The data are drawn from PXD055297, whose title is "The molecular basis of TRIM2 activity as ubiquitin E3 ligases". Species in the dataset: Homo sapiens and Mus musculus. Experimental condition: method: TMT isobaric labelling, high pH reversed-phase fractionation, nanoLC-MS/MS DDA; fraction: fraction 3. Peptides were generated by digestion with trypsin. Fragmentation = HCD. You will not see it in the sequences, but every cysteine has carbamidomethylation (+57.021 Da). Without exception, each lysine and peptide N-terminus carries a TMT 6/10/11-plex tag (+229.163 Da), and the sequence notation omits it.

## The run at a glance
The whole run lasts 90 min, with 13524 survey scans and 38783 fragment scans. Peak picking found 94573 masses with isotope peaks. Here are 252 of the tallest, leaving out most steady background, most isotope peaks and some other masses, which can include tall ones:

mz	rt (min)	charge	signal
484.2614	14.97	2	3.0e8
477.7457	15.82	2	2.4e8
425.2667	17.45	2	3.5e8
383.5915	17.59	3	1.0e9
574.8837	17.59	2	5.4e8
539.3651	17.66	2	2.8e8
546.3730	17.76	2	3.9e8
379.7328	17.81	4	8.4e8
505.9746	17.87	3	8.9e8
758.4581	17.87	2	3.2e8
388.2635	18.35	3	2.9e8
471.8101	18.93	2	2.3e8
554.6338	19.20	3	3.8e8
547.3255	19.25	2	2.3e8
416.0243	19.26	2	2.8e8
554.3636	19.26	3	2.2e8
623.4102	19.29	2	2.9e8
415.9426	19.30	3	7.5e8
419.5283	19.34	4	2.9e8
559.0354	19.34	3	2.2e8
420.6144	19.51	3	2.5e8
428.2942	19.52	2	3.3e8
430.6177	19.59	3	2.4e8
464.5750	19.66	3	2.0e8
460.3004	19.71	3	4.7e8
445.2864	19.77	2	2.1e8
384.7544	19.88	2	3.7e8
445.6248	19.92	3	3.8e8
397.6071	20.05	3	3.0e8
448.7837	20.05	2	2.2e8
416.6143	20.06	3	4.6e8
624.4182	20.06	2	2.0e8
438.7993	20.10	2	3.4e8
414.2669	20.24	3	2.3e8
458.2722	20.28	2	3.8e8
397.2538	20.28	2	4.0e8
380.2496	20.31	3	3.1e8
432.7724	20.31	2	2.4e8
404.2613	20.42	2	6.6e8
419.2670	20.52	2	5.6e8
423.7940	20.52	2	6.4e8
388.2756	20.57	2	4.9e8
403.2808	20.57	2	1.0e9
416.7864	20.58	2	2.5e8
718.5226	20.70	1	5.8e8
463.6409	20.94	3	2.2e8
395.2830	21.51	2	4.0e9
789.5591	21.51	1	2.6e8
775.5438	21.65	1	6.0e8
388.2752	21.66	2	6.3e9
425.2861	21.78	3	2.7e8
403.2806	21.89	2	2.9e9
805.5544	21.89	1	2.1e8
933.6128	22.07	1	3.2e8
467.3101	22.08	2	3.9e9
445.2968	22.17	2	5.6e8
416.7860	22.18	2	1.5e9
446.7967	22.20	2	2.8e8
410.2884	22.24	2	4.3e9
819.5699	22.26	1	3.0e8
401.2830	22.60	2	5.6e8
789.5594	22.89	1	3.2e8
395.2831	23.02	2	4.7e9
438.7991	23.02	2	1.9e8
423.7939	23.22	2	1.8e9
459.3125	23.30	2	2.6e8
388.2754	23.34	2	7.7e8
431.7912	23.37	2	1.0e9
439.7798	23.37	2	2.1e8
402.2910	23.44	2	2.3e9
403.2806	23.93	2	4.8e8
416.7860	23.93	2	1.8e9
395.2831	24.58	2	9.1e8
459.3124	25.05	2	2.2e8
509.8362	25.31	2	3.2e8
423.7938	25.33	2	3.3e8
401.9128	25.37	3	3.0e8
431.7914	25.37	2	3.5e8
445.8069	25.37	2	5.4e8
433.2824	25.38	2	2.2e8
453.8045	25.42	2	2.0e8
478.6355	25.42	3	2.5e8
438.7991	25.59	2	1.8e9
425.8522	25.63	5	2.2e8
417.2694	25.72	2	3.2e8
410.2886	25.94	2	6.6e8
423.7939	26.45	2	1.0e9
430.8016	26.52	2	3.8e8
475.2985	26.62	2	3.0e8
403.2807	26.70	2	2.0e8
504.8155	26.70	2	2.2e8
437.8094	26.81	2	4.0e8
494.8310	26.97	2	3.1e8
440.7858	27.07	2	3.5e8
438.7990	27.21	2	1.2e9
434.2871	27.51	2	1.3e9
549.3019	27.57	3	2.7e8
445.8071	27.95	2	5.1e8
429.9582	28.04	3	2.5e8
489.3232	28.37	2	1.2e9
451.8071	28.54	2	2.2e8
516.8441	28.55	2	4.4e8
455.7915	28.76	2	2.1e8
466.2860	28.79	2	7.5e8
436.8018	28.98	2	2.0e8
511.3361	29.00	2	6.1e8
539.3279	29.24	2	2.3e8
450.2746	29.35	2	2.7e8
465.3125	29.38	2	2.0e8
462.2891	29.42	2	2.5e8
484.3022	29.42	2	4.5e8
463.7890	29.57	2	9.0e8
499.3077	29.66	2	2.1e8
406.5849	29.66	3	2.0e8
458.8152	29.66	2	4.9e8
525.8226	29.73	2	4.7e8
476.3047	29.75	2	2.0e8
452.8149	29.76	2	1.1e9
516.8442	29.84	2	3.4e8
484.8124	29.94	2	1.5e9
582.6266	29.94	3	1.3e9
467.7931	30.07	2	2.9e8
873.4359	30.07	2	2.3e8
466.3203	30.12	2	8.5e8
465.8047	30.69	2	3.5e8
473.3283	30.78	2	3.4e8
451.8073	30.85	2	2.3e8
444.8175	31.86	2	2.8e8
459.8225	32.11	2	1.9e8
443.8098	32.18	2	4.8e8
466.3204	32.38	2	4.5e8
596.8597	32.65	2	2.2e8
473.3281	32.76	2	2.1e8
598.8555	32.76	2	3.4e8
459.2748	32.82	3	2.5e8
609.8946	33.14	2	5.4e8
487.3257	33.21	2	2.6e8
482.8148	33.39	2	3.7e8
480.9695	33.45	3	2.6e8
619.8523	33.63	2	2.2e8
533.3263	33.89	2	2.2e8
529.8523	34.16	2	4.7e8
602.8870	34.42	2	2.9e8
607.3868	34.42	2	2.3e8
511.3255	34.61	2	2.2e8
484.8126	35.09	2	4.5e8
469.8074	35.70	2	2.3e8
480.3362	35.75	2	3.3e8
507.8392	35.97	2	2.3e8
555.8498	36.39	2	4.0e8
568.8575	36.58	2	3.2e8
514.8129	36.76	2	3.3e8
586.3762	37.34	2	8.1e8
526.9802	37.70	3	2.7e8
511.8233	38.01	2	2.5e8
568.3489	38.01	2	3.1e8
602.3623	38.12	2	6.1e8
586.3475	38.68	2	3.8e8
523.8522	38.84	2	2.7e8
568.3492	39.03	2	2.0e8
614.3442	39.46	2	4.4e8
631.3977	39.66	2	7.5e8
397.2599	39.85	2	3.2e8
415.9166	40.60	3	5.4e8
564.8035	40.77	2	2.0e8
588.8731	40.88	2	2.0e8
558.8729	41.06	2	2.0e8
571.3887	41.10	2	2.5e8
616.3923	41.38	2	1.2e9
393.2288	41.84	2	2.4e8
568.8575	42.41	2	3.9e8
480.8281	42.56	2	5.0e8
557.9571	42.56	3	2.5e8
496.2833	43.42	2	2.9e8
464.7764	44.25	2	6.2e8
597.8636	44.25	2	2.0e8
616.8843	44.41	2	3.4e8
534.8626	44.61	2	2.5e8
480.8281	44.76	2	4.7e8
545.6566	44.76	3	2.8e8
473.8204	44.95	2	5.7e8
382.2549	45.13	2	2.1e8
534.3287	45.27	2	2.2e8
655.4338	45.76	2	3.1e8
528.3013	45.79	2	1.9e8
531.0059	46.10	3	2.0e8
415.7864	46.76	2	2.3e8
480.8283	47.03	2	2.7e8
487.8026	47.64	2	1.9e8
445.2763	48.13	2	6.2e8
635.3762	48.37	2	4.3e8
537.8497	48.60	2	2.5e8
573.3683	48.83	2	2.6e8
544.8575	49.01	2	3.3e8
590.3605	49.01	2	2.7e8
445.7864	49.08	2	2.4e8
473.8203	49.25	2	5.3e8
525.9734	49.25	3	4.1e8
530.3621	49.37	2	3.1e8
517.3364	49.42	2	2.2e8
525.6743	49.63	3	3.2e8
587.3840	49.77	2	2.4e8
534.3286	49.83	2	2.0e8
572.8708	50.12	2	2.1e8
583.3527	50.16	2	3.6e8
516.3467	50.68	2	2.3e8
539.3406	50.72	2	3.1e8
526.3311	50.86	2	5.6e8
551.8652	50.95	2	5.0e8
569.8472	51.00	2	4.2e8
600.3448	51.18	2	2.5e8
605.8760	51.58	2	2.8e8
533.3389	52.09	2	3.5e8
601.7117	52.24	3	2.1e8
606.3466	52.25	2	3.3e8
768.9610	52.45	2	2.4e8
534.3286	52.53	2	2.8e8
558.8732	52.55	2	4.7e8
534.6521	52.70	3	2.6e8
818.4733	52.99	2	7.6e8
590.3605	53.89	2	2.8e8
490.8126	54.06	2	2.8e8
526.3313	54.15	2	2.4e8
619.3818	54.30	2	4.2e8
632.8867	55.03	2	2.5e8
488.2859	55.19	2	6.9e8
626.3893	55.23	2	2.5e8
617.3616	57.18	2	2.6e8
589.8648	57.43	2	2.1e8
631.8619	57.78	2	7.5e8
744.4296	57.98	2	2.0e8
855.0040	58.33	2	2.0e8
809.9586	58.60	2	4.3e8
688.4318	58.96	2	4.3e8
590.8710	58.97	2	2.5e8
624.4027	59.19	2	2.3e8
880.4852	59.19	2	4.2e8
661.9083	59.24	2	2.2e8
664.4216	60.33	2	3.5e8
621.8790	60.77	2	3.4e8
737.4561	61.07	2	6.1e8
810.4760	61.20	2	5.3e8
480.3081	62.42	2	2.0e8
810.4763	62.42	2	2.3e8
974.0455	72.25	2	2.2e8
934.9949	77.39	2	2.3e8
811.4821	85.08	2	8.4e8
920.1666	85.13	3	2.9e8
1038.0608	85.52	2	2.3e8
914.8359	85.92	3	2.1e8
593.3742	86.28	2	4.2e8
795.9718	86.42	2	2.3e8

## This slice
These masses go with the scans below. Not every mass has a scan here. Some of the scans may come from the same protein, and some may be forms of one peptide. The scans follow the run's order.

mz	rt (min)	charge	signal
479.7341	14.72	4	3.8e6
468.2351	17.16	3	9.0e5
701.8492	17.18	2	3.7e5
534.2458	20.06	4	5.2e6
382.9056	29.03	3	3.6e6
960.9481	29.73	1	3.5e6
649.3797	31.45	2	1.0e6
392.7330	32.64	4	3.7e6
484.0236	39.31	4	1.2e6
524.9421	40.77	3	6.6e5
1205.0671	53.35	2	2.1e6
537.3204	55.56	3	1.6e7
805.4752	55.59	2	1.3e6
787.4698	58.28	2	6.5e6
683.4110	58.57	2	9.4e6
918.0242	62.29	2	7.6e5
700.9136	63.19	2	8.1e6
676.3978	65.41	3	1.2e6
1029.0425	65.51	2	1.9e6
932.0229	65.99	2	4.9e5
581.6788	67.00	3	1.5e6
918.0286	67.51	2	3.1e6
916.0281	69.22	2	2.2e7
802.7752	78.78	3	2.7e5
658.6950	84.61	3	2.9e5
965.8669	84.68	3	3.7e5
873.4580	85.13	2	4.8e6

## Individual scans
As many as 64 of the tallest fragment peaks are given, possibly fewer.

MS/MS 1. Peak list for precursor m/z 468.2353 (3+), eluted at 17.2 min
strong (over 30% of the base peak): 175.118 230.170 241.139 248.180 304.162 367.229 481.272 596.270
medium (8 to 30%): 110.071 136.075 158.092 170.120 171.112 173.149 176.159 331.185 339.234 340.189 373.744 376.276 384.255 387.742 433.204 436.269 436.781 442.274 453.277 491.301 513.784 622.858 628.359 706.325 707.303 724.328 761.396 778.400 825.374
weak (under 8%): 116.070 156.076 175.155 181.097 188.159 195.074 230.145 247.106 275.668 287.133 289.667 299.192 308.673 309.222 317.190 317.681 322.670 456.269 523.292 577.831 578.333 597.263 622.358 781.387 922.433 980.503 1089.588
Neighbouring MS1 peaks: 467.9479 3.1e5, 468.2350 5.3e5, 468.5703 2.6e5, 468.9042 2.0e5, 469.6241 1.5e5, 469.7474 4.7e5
Top candidate: HNPTQYEER
Confidence: 0.99
Other candidates: nothing close
From: Integrin-linked kinase-associated serine/threonine phosphatase 2C (Ilkap, Q8R0F6)
Peak annotations:
110.071,imm(H)
136.075,imm(Y)
158.092,y1-NH3
175.118,y1
230.170,tag ion
241.139,b2^2
287.133,y2-NH3
289.667,b3^2
304.162,y2
331.185,b4-H2O^2
339.234,a1
340.189,b4^2
367.229,b1
433.204,y3
453.277,a2
481.272,b2
596.270,y4
707.303,y5-NH3
724.328,y5
825.374,y6
922.433,y7

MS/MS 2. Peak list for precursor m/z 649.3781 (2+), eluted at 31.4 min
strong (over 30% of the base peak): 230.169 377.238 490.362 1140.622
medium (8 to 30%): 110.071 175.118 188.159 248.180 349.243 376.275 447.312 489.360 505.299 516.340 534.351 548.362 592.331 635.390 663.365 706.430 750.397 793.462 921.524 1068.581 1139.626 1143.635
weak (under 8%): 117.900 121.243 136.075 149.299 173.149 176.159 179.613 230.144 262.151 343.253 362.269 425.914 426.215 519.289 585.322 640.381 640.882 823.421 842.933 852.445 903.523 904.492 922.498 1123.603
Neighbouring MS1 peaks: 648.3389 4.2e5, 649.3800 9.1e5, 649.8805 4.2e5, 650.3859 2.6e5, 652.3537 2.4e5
Top candidate: FQSASTAK
Confidence: 0.99
Other candidates: nothing close
From: Splicing regulator ARVCF (Arvcf, P98203)
Peak annotations:
230.169,tag ion
349.243,a1
376.275,y1
377.238,b1
447.312,y2
505.299,b2
548.362,y3
592.331,b3
635.390,y4
640.381,prec-H2O^2
640.882,prec-H2O^2 13C
663.365,b4
706.430,y5
750.397,b5
793.462,y6
903.523,y7-H2O
904.492,y7-NH3
921.524,y7
922.498,b7

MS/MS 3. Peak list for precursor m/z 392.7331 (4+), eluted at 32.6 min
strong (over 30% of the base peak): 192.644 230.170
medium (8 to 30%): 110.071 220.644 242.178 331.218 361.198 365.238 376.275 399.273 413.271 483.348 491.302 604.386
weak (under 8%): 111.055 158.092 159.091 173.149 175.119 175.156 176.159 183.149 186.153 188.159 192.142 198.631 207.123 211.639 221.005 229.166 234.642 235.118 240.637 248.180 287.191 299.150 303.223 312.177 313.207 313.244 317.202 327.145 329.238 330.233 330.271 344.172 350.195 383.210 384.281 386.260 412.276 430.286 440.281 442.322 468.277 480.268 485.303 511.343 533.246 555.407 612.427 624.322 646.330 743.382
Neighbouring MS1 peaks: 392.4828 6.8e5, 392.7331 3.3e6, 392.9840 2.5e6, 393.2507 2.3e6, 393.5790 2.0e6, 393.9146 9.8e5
Top candidate: THKPLGDWR
Confidence: 0.99
Other candidates: nothing close
From: Delta-1-pyrroline-5-carboxylate dehydrogenase, mitochondrial (Aldh4a1, Q8CHT0)
Peak annotations:
110.071,imm(H)
158.092,y1-NH3
159.091,imm(W)
175.119,y1
230.170,tag ion
234.642,b2^2
303.223,a1
331.218,b1
344.172,y2-NH3
361.198,y2
413.271,b3^2
440.281,a2
468.277,b2
533.246,y4
646.330,y5
743.382,y6

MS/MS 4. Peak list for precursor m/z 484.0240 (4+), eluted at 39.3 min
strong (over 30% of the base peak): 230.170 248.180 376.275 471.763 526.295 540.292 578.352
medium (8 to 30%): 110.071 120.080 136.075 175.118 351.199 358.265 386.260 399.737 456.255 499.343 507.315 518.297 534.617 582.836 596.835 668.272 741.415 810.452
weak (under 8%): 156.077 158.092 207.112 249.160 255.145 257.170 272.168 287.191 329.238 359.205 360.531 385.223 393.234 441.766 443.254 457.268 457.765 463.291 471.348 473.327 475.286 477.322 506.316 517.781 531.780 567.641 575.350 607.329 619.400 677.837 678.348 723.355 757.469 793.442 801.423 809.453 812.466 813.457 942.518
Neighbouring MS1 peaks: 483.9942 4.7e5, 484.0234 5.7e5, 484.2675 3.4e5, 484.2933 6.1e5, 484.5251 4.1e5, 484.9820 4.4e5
Top candidate: VTRPDSGHLYAMK
Confidence: 0.99
Other candidates: nothing close
From: Ribosomal protein S6 kinase alpha-1 (Rps6ka1, P18653)
Peak annotations:
110.071,imm(H)
136.075,imm(Y)
230.170,tag ion
329.238,b1
358.265,y1-H2O
360.531,b8^3
376.275,y1
399.737,b5^2
443.254,b6^2
471.763,b7^2
507.315,y2
531.780,b8-NH3^2
540.292,b8^2
578.352,y3
596.835,b9^2
741.415,y4
942.518,b7

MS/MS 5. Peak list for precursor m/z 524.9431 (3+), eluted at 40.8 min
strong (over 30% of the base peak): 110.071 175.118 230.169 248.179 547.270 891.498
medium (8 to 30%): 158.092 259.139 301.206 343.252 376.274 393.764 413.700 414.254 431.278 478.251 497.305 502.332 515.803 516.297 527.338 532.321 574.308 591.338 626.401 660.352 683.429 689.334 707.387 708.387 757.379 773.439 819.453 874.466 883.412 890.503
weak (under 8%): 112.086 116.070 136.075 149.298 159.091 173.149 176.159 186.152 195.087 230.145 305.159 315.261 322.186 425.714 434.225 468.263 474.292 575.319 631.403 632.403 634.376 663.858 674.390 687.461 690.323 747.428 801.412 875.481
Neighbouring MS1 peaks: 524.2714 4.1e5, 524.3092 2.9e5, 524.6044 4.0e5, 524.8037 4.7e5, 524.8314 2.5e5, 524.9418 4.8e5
Top candidate: M[Oxidation]TLVGHDNWVR
Confidence: 0.99
Other candidates: nothing close
From: Platelet-activating factor acetylhydrolase IB subunit beta (Pafah1b1, P63005)
Peak annotations:
110.071,imm(H)
112.086,imm(R-NH3)
158.092,y1-NH3
159.091,imm(W)
175.118,y1
230.169,tag ion
413.700,y6^2
414.254,b2-CH4SO
478.251,b2
527.338,b3-CH4SO
574.308,y4
591.338,b3
626.401,b4-CH4SO
683.429,b5-CH4SO
689.334,y5
747.428,b5
883.412,y7

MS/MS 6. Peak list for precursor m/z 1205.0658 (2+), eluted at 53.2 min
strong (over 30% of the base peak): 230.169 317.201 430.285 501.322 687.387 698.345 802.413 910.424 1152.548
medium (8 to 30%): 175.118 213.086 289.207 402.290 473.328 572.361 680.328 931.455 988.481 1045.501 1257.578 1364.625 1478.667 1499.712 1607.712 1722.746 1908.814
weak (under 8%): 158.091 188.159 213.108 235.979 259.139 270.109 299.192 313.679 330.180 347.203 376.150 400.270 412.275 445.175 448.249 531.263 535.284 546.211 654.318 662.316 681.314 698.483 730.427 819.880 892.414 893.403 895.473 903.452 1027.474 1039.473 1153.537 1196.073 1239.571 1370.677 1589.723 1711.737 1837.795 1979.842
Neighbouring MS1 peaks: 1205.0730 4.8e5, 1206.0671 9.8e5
Top candidate: SLAADDEGGPDLEPDYSTATR
Confidence: 0.99
Other candidates: nothing close
From: Splicing regulator ARVCF (Arvcf, P98203)
Peak annotations:
158.091,y1-NH3
175.118,y1
213.086,internal PD
230.169,tag ion
259.139,y2-NH3
270.109,internal GPD
289.207,a1
317.201,b1
330.180,y3-NH3
347.203,y3
376.150,internal PDY
402.290,a2
412.275,b2-H2O
430.285,b2
448.249,y4
473.328,a3
501.322,b3
535.284,y5
572.361,b4
680.328,y6-H2O
681.314,y6-NH3
687.387,b5
698.345,y6
802.413,b6
892.414,y8-H2O
893.403,y8-NH3
910.424,y8
931.455,b7
988.481,b8
1027.474,b9-H2O
1039.473,y9
1045.501,b9
1152.548,y10
1196.073,prec-H2O^2
1239.571,b11-H2O
1257.578,b11
1364.625,y12
1370.677,b12
1478.667,y14
1499.712,b13
1589.723,y15-H2O
1607.712,y15
1722.746,y16
1837.795,y17
1908.814,y18
1979.842,y19

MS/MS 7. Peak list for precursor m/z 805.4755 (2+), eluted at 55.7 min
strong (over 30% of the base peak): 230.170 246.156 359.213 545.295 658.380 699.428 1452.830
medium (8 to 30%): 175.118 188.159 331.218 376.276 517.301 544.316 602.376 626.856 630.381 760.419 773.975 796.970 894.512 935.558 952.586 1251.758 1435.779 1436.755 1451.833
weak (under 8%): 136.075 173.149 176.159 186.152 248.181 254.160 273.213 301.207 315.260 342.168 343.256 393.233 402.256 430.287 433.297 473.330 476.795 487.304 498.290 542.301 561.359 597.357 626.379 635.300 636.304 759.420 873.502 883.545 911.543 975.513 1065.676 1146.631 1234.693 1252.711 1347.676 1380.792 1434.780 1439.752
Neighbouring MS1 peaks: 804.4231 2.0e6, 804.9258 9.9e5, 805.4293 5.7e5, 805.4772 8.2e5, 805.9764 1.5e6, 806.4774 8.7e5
Top candidate: EWIPRPPEK
Confidence: 0.99
Other candidates: nothing close
From: Platelet-activating factor acetylhydrolase IB subunit beta (Pafah1b1, P63005)
Peak annotations:
230.170,tag ion
331.218,a1
359.213,b1
376.276,y1
476.795,y6^2
517.301,a2
544.316,b7-H2O^2
545.295,b2
602.376,y3
626.379,y8^2
630.381,a3
658.380,b3
699.428,y4
796.970,prec-NH3^2
883.545,a5
894.512,b5-NH3
911.543,b5
935.558,y6-NH3
952.586,y6
1065.676,y7
1234.693,b8
1251.758,y8

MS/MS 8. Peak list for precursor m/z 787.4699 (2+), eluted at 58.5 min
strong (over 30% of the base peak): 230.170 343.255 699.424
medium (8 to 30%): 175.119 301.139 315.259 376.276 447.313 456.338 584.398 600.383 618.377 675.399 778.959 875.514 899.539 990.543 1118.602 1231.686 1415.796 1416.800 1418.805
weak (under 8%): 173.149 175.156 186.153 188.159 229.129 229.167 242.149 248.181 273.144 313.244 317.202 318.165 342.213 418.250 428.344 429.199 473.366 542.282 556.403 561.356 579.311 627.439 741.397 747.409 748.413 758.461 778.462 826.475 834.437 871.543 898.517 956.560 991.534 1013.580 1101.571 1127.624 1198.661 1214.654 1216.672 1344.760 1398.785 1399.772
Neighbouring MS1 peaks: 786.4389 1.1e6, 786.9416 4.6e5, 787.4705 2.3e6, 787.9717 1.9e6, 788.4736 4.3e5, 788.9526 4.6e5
Top candidate: LLQDSLGGNAK
Confidence: 0.99
Other candidates: nothing close
From: Kinesin-like protein KIF3B (Kif3b, Q61771) (or a close relative)
Peak annotations:
230.170,tag ion
242.149,internal LQ
315.259,a1
343.255,b1
376.276,y1
428.344,a2
447.313,y2
456.338,b2
556.403,a3
561.356,y3
584.398,b3
618.377,y4
675.399,y5
699.424,b4
778.462,prec-H2O^2
778.959,prec-NH3^2
871.543,a6
875.514,y7
899.539,b6
956.560,b7
990.543,y8
1013.580,b8
1101.571,y9-NH3
1118.602,y9
1127.624,b9
1198.661,b10
1214.654,y10-NH3
1231.686,y10

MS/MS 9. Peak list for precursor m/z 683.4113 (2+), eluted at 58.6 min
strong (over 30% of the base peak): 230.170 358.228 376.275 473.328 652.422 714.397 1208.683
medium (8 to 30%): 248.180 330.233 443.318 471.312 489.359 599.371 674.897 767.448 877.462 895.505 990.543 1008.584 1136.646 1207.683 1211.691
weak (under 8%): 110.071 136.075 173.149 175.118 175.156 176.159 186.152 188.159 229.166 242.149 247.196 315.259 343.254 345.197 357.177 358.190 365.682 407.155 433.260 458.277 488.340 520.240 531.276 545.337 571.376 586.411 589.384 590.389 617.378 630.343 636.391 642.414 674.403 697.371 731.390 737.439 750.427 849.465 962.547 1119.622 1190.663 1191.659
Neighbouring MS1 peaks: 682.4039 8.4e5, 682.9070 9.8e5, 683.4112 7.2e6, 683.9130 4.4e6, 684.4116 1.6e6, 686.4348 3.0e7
Top candidate: QLQDYLK
Confidence: 0.99
Other candidates: nothing close
From: Vesicle transport protein SFT2C (Sft2d3, Q9CSV6)
Peak annotations:
136.075,imm(Y)
230.170,tag ion
242.149,internal LQ
330.233,a1
357.177,internal LQD
358.228,b1
376.275,y1
407.155,internal QDY
443.318,a2
471.312,b2
489.359,y2
520.240,internal LQDY
571.376,a3
599.371,b3
652.422,y3
674.403,prec-H2O^2
674.897,prec-NH3^2
697.371,b4-NH3
714.397,b4
750.427,y4-NH3
767.448,y4
849.465,a5
877.462,b5
895.505,y5
962.547,a6
990.543,b6
1008.584,y6

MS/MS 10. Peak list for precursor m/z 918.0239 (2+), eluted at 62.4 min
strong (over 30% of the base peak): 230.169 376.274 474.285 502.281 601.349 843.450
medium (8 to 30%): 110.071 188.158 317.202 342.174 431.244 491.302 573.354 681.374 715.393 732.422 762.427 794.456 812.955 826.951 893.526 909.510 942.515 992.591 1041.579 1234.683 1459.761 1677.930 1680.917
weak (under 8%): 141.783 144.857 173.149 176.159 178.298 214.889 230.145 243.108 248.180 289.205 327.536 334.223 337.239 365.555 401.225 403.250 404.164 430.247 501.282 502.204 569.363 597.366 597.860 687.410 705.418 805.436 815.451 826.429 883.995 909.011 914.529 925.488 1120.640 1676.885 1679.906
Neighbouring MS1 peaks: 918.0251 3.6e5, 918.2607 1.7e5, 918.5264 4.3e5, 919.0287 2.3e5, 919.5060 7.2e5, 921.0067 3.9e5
Top candidate: SNAVNQVVLW[Trp->Kynurenin]DK
Confidence: 0.90
Other candidates: nothing close
From: Adipocyte-related X-chromosome expressed sequence 1 (Arxes1, C0HK79)
Peak annotations:
230.169,tag ion
243.108,internal NQ
289.205,a1
317.202,b1
342.174,internal VNQ
376.274,y1
403.250,a2
431.244,b2
474.285,a3
491.302,y2
502.281,b3
573.354,a4
601.349,b4
681.374,y3
715.393,b5
794.456,y4
815.451,a6
826.429,b6-NH3
843.450,b6
893.526,y5
909.011,prec-H2O^2
909.510,prec-NH3^2
914.529,a7
925.488,b7-NH3
942.515,b7
992.591,y6
1041.579,b8
1120.640,y7
1234.683,y8
1459.761,b11

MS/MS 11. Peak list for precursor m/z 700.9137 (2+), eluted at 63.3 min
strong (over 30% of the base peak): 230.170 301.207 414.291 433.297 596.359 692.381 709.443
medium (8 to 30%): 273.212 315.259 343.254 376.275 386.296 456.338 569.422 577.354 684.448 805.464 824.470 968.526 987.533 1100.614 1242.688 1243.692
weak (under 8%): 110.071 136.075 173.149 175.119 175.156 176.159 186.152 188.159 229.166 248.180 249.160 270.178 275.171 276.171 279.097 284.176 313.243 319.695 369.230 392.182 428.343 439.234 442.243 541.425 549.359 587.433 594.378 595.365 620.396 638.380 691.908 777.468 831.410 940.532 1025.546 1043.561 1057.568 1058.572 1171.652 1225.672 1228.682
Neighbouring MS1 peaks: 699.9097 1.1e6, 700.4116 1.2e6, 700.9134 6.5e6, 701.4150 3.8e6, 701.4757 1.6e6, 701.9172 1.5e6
Top candidate: AIYDIYGK
Confidence: 0.99
Other candidates: nothing close
From: DnaJ homolog subfamily C member 11 (Dnajc11, Q5U458)
Peak annotations:
136.075,imm(Y)
230.170,tag ion
273.212,a1
279.097,internal YD
301.207,b1
376.275,y1
386.296,a2
392.182,internal IYD
414.291,b2
433.297,y2
549.359,a3
577.354,b3
596.359,y3
691.908,prec-H2O^2
692.381,b4
709.443,y4
777.468,a5
805.464,b5
824.470,y5
940.532,a6
968.526,b6
987.533,y6
1025.546,b7
1100.614,y7

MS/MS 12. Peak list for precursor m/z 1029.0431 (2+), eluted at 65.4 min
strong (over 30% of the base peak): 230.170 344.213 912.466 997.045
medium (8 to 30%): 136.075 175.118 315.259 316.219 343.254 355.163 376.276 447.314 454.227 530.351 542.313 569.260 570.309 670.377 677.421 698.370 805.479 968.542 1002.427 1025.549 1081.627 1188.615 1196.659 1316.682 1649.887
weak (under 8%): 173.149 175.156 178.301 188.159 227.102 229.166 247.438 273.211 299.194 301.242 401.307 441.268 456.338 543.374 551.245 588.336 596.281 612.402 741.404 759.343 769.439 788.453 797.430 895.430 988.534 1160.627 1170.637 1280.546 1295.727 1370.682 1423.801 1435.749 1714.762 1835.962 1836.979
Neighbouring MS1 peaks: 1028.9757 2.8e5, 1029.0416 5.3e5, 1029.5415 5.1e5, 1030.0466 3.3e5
Top candidate: NPEQVDLYQFM[Oxidation]AK
Confidence: 0.99
Other candidates: nothing close
From: Methionine--tRNA ligase, cytoplasmic (Mars1, Q68FL6)
Peak annotations:
136.075,imm(Y)
230.170,tag ion
316.219,a1
344.213,b1
355.163,internal PEQ
376.276,y1
441.268,b2
447.314,y2
530.351,y3-CH4SO
542.313,a3
569.260,internal PEQVD
570.309,b3
670.377,a4
677.421,y4-CH4SO
698.370,b4
769.439,a5
797.430,b5
805.479,y5-CH4SO
895.430,b6-NH3
912.466,b6
968.542,y6-CH4SO
997.045,prec-CH4SO^2
1025.549,b7
1081.627,y7-CH4SO
1188.615,b8
1196.659,y8-CH4SO
1295.727,y9-CH4SO
1316.682,b9
1649.887,y12-CH4SO

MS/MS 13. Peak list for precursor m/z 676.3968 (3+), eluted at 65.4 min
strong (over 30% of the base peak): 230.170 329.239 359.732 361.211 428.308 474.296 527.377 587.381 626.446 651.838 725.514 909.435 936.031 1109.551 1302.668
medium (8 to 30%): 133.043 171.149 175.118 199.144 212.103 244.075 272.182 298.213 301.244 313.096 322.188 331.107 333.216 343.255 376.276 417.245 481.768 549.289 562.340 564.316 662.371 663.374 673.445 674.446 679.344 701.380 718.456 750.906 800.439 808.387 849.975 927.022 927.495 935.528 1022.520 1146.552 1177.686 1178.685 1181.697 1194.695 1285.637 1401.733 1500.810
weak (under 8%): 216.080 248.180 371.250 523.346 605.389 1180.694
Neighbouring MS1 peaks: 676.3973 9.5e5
Top candidate: VVVVVPNEEDWKR
Confidence: 0.99
Other candidates: nothing close
From: Heterogeneous nuclear ribonucleoprotein U-like protein 2 (Hnrnpul2, Q00PI9)
Peak annotations:
171.149,internal VV-CO
175.118,y1
199.144,internal VV
212.103,internal PN
230.170,tag ion
298.213,internal VVV
301.244,a1
329.239,b1
359.732,y3^2
417.245,y4^2
428.308,b2
481.768,y5^2
527.377,b3
626.446,b4
651.838,y8^2
718.456,y3
725.514,b5
750.906,y10^2
800.439,y11^2
849.975,y12^2
1194.695,b9
1285.637,y8-NH3
1302.668,y8
1401.733,y9
1500.810,y10

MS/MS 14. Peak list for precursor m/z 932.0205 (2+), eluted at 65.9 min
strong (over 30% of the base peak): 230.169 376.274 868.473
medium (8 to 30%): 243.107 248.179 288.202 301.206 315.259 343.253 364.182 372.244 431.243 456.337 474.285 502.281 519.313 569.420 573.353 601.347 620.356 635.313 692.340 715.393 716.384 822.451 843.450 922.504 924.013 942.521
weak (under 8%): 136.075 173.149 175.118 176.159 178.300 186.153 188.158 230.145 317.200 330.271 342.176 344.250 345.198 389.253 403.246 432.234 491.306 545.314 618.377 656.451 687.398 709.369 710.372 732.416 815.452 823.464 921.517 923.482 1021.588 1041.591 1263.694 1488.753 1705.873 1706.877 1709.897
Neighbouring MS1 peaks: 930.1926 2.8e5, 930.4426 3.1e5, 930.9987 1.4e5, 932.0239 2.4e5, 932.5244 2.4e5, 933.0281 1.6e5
Against scan 10, the neutral mass is about 27.99 Da heavier. Recurring here: scan 10's b3, b4, b5, b6, b7, b8, y1 and y2. Moved by the same mass: that scan's y3 to 709.369, y4 to 822.451, y5 to 921.517.
Top candidate: SNAVNQVVLW[Dioxidation]DK
Confidence: 0.90
Other candidates: nothing close
From: Adipocyte-related X-chromosome expressed sequence 1 (Arxes1, C0HK79)
Peak annotations:
230.169,tag ion
317.200,b1
342.176,internal VNQ
376.274,y1
403.246,a2
431.243,b2
474.285,a3
491.306,y2
502.281,b3
573.353,a4
601.347,b4
687.398,a5
692.340,y3-NH3
709.369,y3
715.393,b5
815.452,a6
822.451,y4
843.450,b6
921.517,y5
942.521,b7
1041.591,b8

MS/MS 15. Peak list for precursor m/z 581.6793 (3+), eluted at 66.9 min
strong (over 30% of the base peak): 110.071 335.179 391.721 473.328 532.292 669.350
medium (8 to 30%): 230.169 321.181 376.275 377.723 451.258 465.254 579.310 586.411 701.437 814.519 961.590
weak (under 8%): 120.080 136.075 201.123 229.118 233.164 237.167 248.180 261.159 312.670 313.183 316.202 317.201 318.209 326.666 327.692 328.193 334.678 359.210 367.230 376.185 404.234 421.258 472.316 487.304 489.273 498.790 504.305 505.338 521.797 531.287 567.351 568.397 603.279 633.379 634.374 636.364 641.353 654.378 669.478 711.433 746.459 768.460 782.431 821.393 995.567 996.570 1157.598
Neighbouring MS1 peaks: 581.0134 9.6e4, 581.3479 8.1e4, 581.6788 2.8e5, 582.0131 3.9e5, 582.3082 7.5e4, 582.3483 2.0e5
Top candidate: SSQHLFLDLPK
Confidence: 0.99
Other candidates: nothing close
From: Methionine--tRNA ligase, cytoplasmic (Mars1, Q68FL6)
Peak annotations:
110.071,imm(H)
120.080,imm(F)
201.123,internal LD-CO
229.118,internal LD
230.169,tag ion
233.164,internal LF-CO
237.167,y2^2
261.159,internal LF
317.201,b1
326.666,b4-NH3^2
335.179,b4^2
376.185,internal FLD
376.275,y1
391.721,b5^2
404.234,b2
465.254,b6^2
473.328,y2
489.273,internal LFLD
521.797,b7^2
532.292,b3
568.397,y3-H2O
579.310,b8^2
586.411,y3
641.353,a4
669.350,b4
701.437,y4
782.431,b5
814.519,y5
961.590,y6

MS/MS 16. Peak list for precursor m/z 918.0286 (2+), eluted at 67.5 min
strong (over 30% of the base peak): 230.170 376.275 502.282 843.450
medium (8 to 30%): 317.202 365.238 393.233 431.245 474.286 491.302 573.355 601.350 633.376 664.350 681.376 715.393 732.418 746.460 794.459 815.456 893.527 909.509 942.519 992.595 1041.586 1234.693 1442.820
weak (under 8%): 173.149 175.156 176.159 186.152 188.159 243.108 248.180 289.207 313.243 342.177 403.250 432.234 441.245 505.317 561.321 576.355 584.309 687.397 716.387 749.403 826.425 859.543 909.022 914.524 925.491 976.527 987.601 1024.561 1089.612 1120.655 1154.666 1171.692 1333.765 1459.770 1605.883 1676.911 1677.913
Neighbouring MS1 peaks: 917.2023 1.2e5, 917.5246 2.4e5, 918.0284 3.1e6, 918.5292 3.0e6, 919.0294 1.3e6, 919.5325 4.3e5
Same precursor as scan 10, but 5 min later. Shared peaks include that scan's y1, y2, y3, y4, y5, y6, y7 and y8.
Top candidate: SNAVNQVVLW[Trp->Kynurenin]DK
Confidence: 0.90
Other candidates: nothing close
From: Adipocyte-related X-chromosome expressed sequence 1 (Arxes1, C0HK79)
Peak annotations:
230.170,tag ion
243.108,internal NQ
289.207,a1
317.202,b1
342.177,internal VNQ
376.275,y1
403.250,a2
431.245,b2
441.245,internal VNQV
474.286,a3
491.302,y2
502.282,b3
573.355,a4
601.350,b4
664.350,y3-NH3
681.376,y3
687.397,a5
715.393,b5
794.459,y4
815.456,a6
826.425,b6-NH3
843.450,b6
893.527,y5
909.022,prec-H2O^2
909.509,prec-NH3^2
914.524,a7
925.491,b7-NH3
942.519,b7
992.595,y6
1024.561,b8-NH3
1041.586,b8
1120.655,y7
1154.666,b9
1234.693,y8
1333.765,y9
1459.770,b11

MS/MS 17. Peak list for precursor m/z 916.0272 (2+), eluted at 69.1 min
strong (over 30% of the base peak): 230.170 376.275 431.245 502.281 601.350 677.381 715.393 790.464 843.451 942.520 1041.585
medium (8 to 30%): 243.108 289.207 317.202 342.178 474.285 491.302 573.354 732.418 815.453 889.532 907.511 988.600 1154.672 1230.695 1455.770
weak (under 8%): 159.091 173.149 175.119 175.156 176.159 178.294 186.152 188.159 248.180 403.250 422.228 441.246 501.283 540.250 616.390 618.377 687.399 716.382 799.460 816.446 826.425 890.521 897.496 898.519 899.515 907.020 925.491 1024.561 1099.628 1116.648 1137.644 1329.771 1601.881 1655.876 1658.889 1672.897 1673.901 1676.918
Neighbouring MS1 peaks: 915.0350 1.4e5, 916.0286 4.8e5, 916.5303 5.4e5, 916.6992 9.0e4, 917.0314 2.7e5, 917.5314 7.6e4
Relative to scan 10, the neutral mass is about 3.99 Da lighter. The peaks in common include that scan's b3, b4, b5, b6, b7, b8, y1 and y2. Moved by the same mass: scan 10's b11 to 1455.770, y3 to 677.381, y4 to 790.464, y5 to 889.532, y6 to 988.600.
Top candidate: SNAVNQVVLWDK
Confidence: 0.99
Other candidates: nothing close
From: Adipocyte-related X-chromosome expressed sequence 1 (Arxes1, C0HK79)
Peak annotations:
159.091,imm(W)
230.170,tag ion
243.108,internal NQ
289.207,a1
317.202,b1
342.178,internal VNQ
376.275,y1
403.250,a2
431.245,b2
441.246,internal VNQV
474.285,a3
491.302,y2
502.281,b3
573.354,a4
601.350,b4
677.381,y3
687.399,a5
715.393,b5
790.464,y4
815.453,a6
826.425,b6-NH3
843.451,b6
889.532,y5
907.020,prec-H2O^2
907.511,prec-NH3^2
925.491,b7-NH3
942.520,b7
988.600,y6
1024.561,b8-NH3
1041.585,b8
1099.628,y7-NH3
1137.644,b9-NH3
1154.672,b9
1230.695,y8
1329.771,y9
1455.770,b11

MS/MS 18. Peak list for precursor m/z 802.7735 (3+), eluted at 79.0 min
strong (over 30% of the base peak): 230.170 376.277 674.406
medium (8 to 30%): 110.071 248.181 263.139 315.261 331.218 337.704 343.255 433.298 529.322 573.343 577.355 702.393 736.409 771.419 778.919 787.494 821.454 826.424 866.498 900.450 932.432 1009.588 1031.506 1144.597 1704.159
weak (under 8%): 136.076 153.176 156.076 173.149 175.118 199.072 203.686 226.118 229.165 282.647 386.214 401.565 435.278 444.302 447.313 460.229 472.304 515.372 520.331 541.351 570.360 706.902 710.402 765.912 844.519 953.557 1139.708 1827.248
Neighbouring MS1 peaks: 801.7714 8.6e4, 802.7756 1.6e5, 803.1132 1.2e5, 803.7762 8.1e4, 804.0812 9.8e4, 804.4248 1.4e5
Top candidate: TIEECEVILM[Oxidation]VGLPGSGK
Confidence: 0.99
Other candidates: nothing close
From: Heterogeneous nuclear ribonucleoprotein U-like protein 2 (Hnrnpul2, Q00PI9)
Peak annotations:
230.170,tag ion
331.218,b1
337.704,y5^2
376.277,y1
433.298,y2
444.302,b2
520.331,y3
573.343,b3
577.355,y4
674.406,y5
702.393,b4
787.494,y6
844.519,y7
1139.708,y10-CH4SO

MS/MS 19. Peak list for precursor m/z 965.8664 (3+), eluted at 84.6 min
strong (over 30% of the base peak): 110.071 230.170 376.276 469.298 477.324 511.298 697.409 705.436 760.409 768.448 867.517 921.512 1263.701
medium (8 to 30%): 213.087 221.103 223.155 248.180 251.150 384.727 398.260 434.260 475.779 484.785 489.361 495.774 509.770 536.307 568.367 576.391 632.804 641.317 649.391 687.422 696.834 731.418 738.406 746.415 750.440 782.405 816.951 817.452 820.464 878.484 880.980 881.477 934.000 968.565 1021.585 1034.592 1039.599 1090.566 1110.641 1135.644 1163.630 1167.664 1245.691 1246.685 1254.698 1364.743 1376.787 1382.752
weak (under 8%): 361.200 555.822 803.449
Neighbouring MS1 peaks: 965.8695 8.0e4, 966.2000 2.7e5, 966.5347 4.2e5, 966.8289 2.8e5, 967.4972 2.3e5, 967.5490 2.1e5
Top candidate: PAAVEAVTAAGSQHIQTLTDEVTK
Confidence: 0.99
Other candidates: nothing close
From: Methionine--tRNA ligase, cytoplasmic (Mars1, Q68FL6)
Peak annotations:
110.071,imm(H)
223.155,internal HI-CO
230.170,tag ion
251.150,internal HI
376.276,y1
398.260,b2
469.298,b3
477.324,y2
568.367,b4
576.391,y3
687.422,y4-H2O
697.409,b5
705.436,y4
750.440,b6-H2O
760.409,b14^2
768.448,b6
816.951,b15^2
817.452,b15^2 13C
820.464,y5
867.517,b7
880.980,b16^2
881.477,b16^2 13C
921.512,y6
968.565,b8
1021.585,b9-H2O
1034.592,y7
1039.599,b9
1110.641,b10
1135.644,y8
1167.664,b11
1245.691,y9-H2O
1246.685,y9-NH3
1254.698,b12
1263.701,y9
1364.743,b13-H2O
1376.787,y10
1382.752,b13

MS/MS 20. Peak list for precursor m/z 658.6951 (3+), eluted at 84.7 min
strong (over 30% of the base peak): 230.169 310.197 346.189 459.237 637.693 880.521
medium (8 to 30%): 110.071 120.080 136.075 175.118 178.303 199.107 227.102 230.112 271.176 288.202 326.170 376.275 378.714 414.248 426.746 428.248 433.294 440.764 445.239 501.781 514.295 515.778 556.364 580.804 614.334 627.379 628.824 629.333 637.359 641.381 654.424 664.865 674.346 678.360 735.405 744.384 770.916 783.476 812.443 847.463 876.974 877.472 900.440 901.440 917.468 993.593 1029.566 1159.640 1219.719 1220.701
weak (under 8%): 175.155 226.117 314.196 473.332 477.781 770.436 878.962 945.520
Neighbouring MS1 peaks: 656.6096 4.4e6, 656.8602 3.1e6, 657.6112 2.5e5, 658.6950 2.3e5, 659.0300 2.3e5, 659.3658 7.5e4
Top candidate: W[Trp->Kynurenin]RDPELPEVLAM[Oxidation]LR
Confidence: 0.85
Other candidates: nothing close
From: Splicing regulator ARVCF (Arvcf, P98203)
Peak annotations:
175.118,y1
230.169,tag ion
271.176,y2-NH3
288.202,y2
326.170,internal PEV
346.189,b3^2
459.237,b5^2
515.778,b6^2
628.824,b8^2
637.359,prec-CH4SO^3
654.424,y6-CH4SO
674.346,b3-NH3
678.360,b9^2
847.463,y7
880.521,y8-CH4SO
900.440,b5-NH3
917.468,b5

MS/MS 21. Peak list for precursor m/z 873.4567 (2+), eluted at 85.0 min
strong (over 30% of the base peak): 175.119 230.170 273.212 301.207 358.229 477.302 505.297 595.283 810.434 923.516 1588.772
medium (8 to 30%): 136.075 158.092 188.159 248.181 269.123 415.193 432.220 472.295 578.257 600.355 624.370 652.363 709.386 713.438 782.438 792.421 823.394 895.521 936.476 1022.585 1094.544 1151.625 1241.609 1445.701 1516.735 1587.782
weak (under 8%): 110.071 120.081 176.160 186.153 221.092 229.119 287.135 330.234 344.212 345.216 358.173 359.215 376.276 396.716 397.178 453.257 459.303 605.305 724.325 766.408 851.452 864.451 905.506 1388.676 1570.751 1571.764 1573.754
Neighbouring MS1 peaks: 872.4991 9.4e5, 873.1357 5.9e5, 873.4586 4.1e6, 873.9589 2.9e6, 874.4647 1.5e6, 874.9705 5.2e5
Top candidate: AGFFGTIVEYGAER
Confidence: 0.99
Other candidates: nothing close
From: DnaJ homolog subfamily C member 11 (Dnajc11, Q5U458)
Peak annotations:
120.081,imm(F)
136.075,imm(Y)
158.092,y1-NH3
175.119,y1
221.092,internal YG
229.119,internal VE
230.170,tag ion
273.212,a1
287.135,y2-NH3
301.207,b1
330.234,a2
358.173,y3-NH3
358.229,b2
415.193,y4-NH3
432.220,y4
477.302,a3
505.297,b3
578.257,y5-NH3
595.283,y5
624.370,a4
652.363,b4
709.386,b5
724.325,y6
782.438,a6
792.421,b6-H2O
810.434,b6
823.394,y7
864.451,prec-H2O^2
895.521,a7
905.506,b7-H2O
923.516,b7
936.476,y8
1022.585,b8
1094.544,y10
1151.625,b9
1241.609,y11
1388.676,y12
1445.701,y13

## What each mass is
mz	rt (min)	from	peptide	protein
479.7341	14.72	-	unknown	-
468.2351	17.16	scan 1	HNPTQYEER	Ilkap
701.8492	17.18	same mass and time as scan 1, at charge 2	HNPTQYEER	Ilkap
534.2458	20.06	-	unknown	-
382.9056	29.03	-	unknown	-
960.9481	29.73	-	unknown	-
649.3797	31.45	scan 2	FQSASTAK	Arvcf
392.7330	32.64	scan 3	THKPLGDWR	Aldh4a1
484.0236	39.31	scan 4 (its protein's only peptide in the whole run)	VTRPDSGHLYAMK	Rps6ka1 (rests on one peptide)
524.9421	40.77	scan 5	M[Oxidation]TLVGHDNWVR	Pafah1b1
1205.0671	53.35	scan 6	SLAADDEGGPDLEPDYSTATR	Arvcf
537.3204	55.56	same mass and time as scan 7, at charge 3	EWIPRPPEK	Pafah1b1
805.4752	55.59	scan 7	EWIPRPPEK	Pafah1b1
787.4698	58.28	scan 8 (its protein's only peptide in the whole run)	LLQDSLGGNAK	Kif3b (or a close relative) (rests on one peptide)
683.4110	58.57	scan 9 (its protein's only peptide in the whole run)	QLQDYLK	Sft2d3 (rests on one peptide)
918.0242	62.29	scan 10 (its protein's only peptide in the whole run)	SNAVNQVVLW[Trp->Kynurenin]DK	Arxes1 (rests on one peptide)
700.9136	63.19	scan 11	AIYDIYGK	Dnajc11
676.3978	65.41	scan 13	VVVVVPNEEDWKR	Hnrnpul2
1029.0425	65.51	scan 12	NPEQVDLYQFM[Oxidation]AK	Mars1
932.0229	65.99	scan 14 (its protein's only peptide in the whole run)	SNAVNQVVLW[Dioxidation]DK	Arxes1 (rests on one peptide)
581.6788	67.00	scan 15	SSQHLFLDLPK	Mars1
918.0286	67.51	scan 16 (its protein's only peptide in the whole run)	SNAVNQVVLW[Trp->Kynurenin]DK	Arxes1 (rests on one peptide)
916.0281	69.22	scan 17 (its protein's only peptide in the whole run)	SNAVNQVVLWDK	Arxes1 (rests on one peptide)
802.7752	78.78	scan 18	TIEECEVILM[Oxidation]VGLPGSGK	Hnrnpul2
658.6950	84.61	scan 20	W[Trp->Kynurenin]RDPELPEVLAM[Oxidation]LR	Arvcf
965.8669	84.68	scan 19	PAAVEAVTAAGSQHIQTLTDEVTK	Mars1
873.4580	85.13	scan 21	AGFFGTIVEYGAER	Dnajc11

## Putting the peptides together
- Scans 2, 6 and 20: 3 peptides of Splicing regulator ARVCF (Arvcf, P98203). These scans cover residues 269-289, 357-370 and 850-857 of its 962 residues.
- Scans 5 and 7: 2 peptides of Platelet-activating factor acetylhydrolase IB subunit beta (Pafah1b1, P63005). These scans cover residues 93-101 and 332-342 of its 410 residues.
- Scans 11 and 21: 2 peptides of DnaJ homolog subfamily C member 11 (Dnajc11, Q5U458). These scans cover residues 76-83 and 328-341 of its 559 residues.
- Scans 12, 15 and 19: 3 peptides of Methionine--tRNA ligase, cytoplasmic (Mars1, Q68FL6). These scans cover residues 448-458, 544-556 and 830-853 of its 902 residues.
- Scans 13 and 18: 2 peptides of Heterogeneous nuclear ribonucleoprotein U-like protein 2 (Hnrnpul2, Q00PI9). These scans cover residues 446-463 and 557-569 of its 745 residues.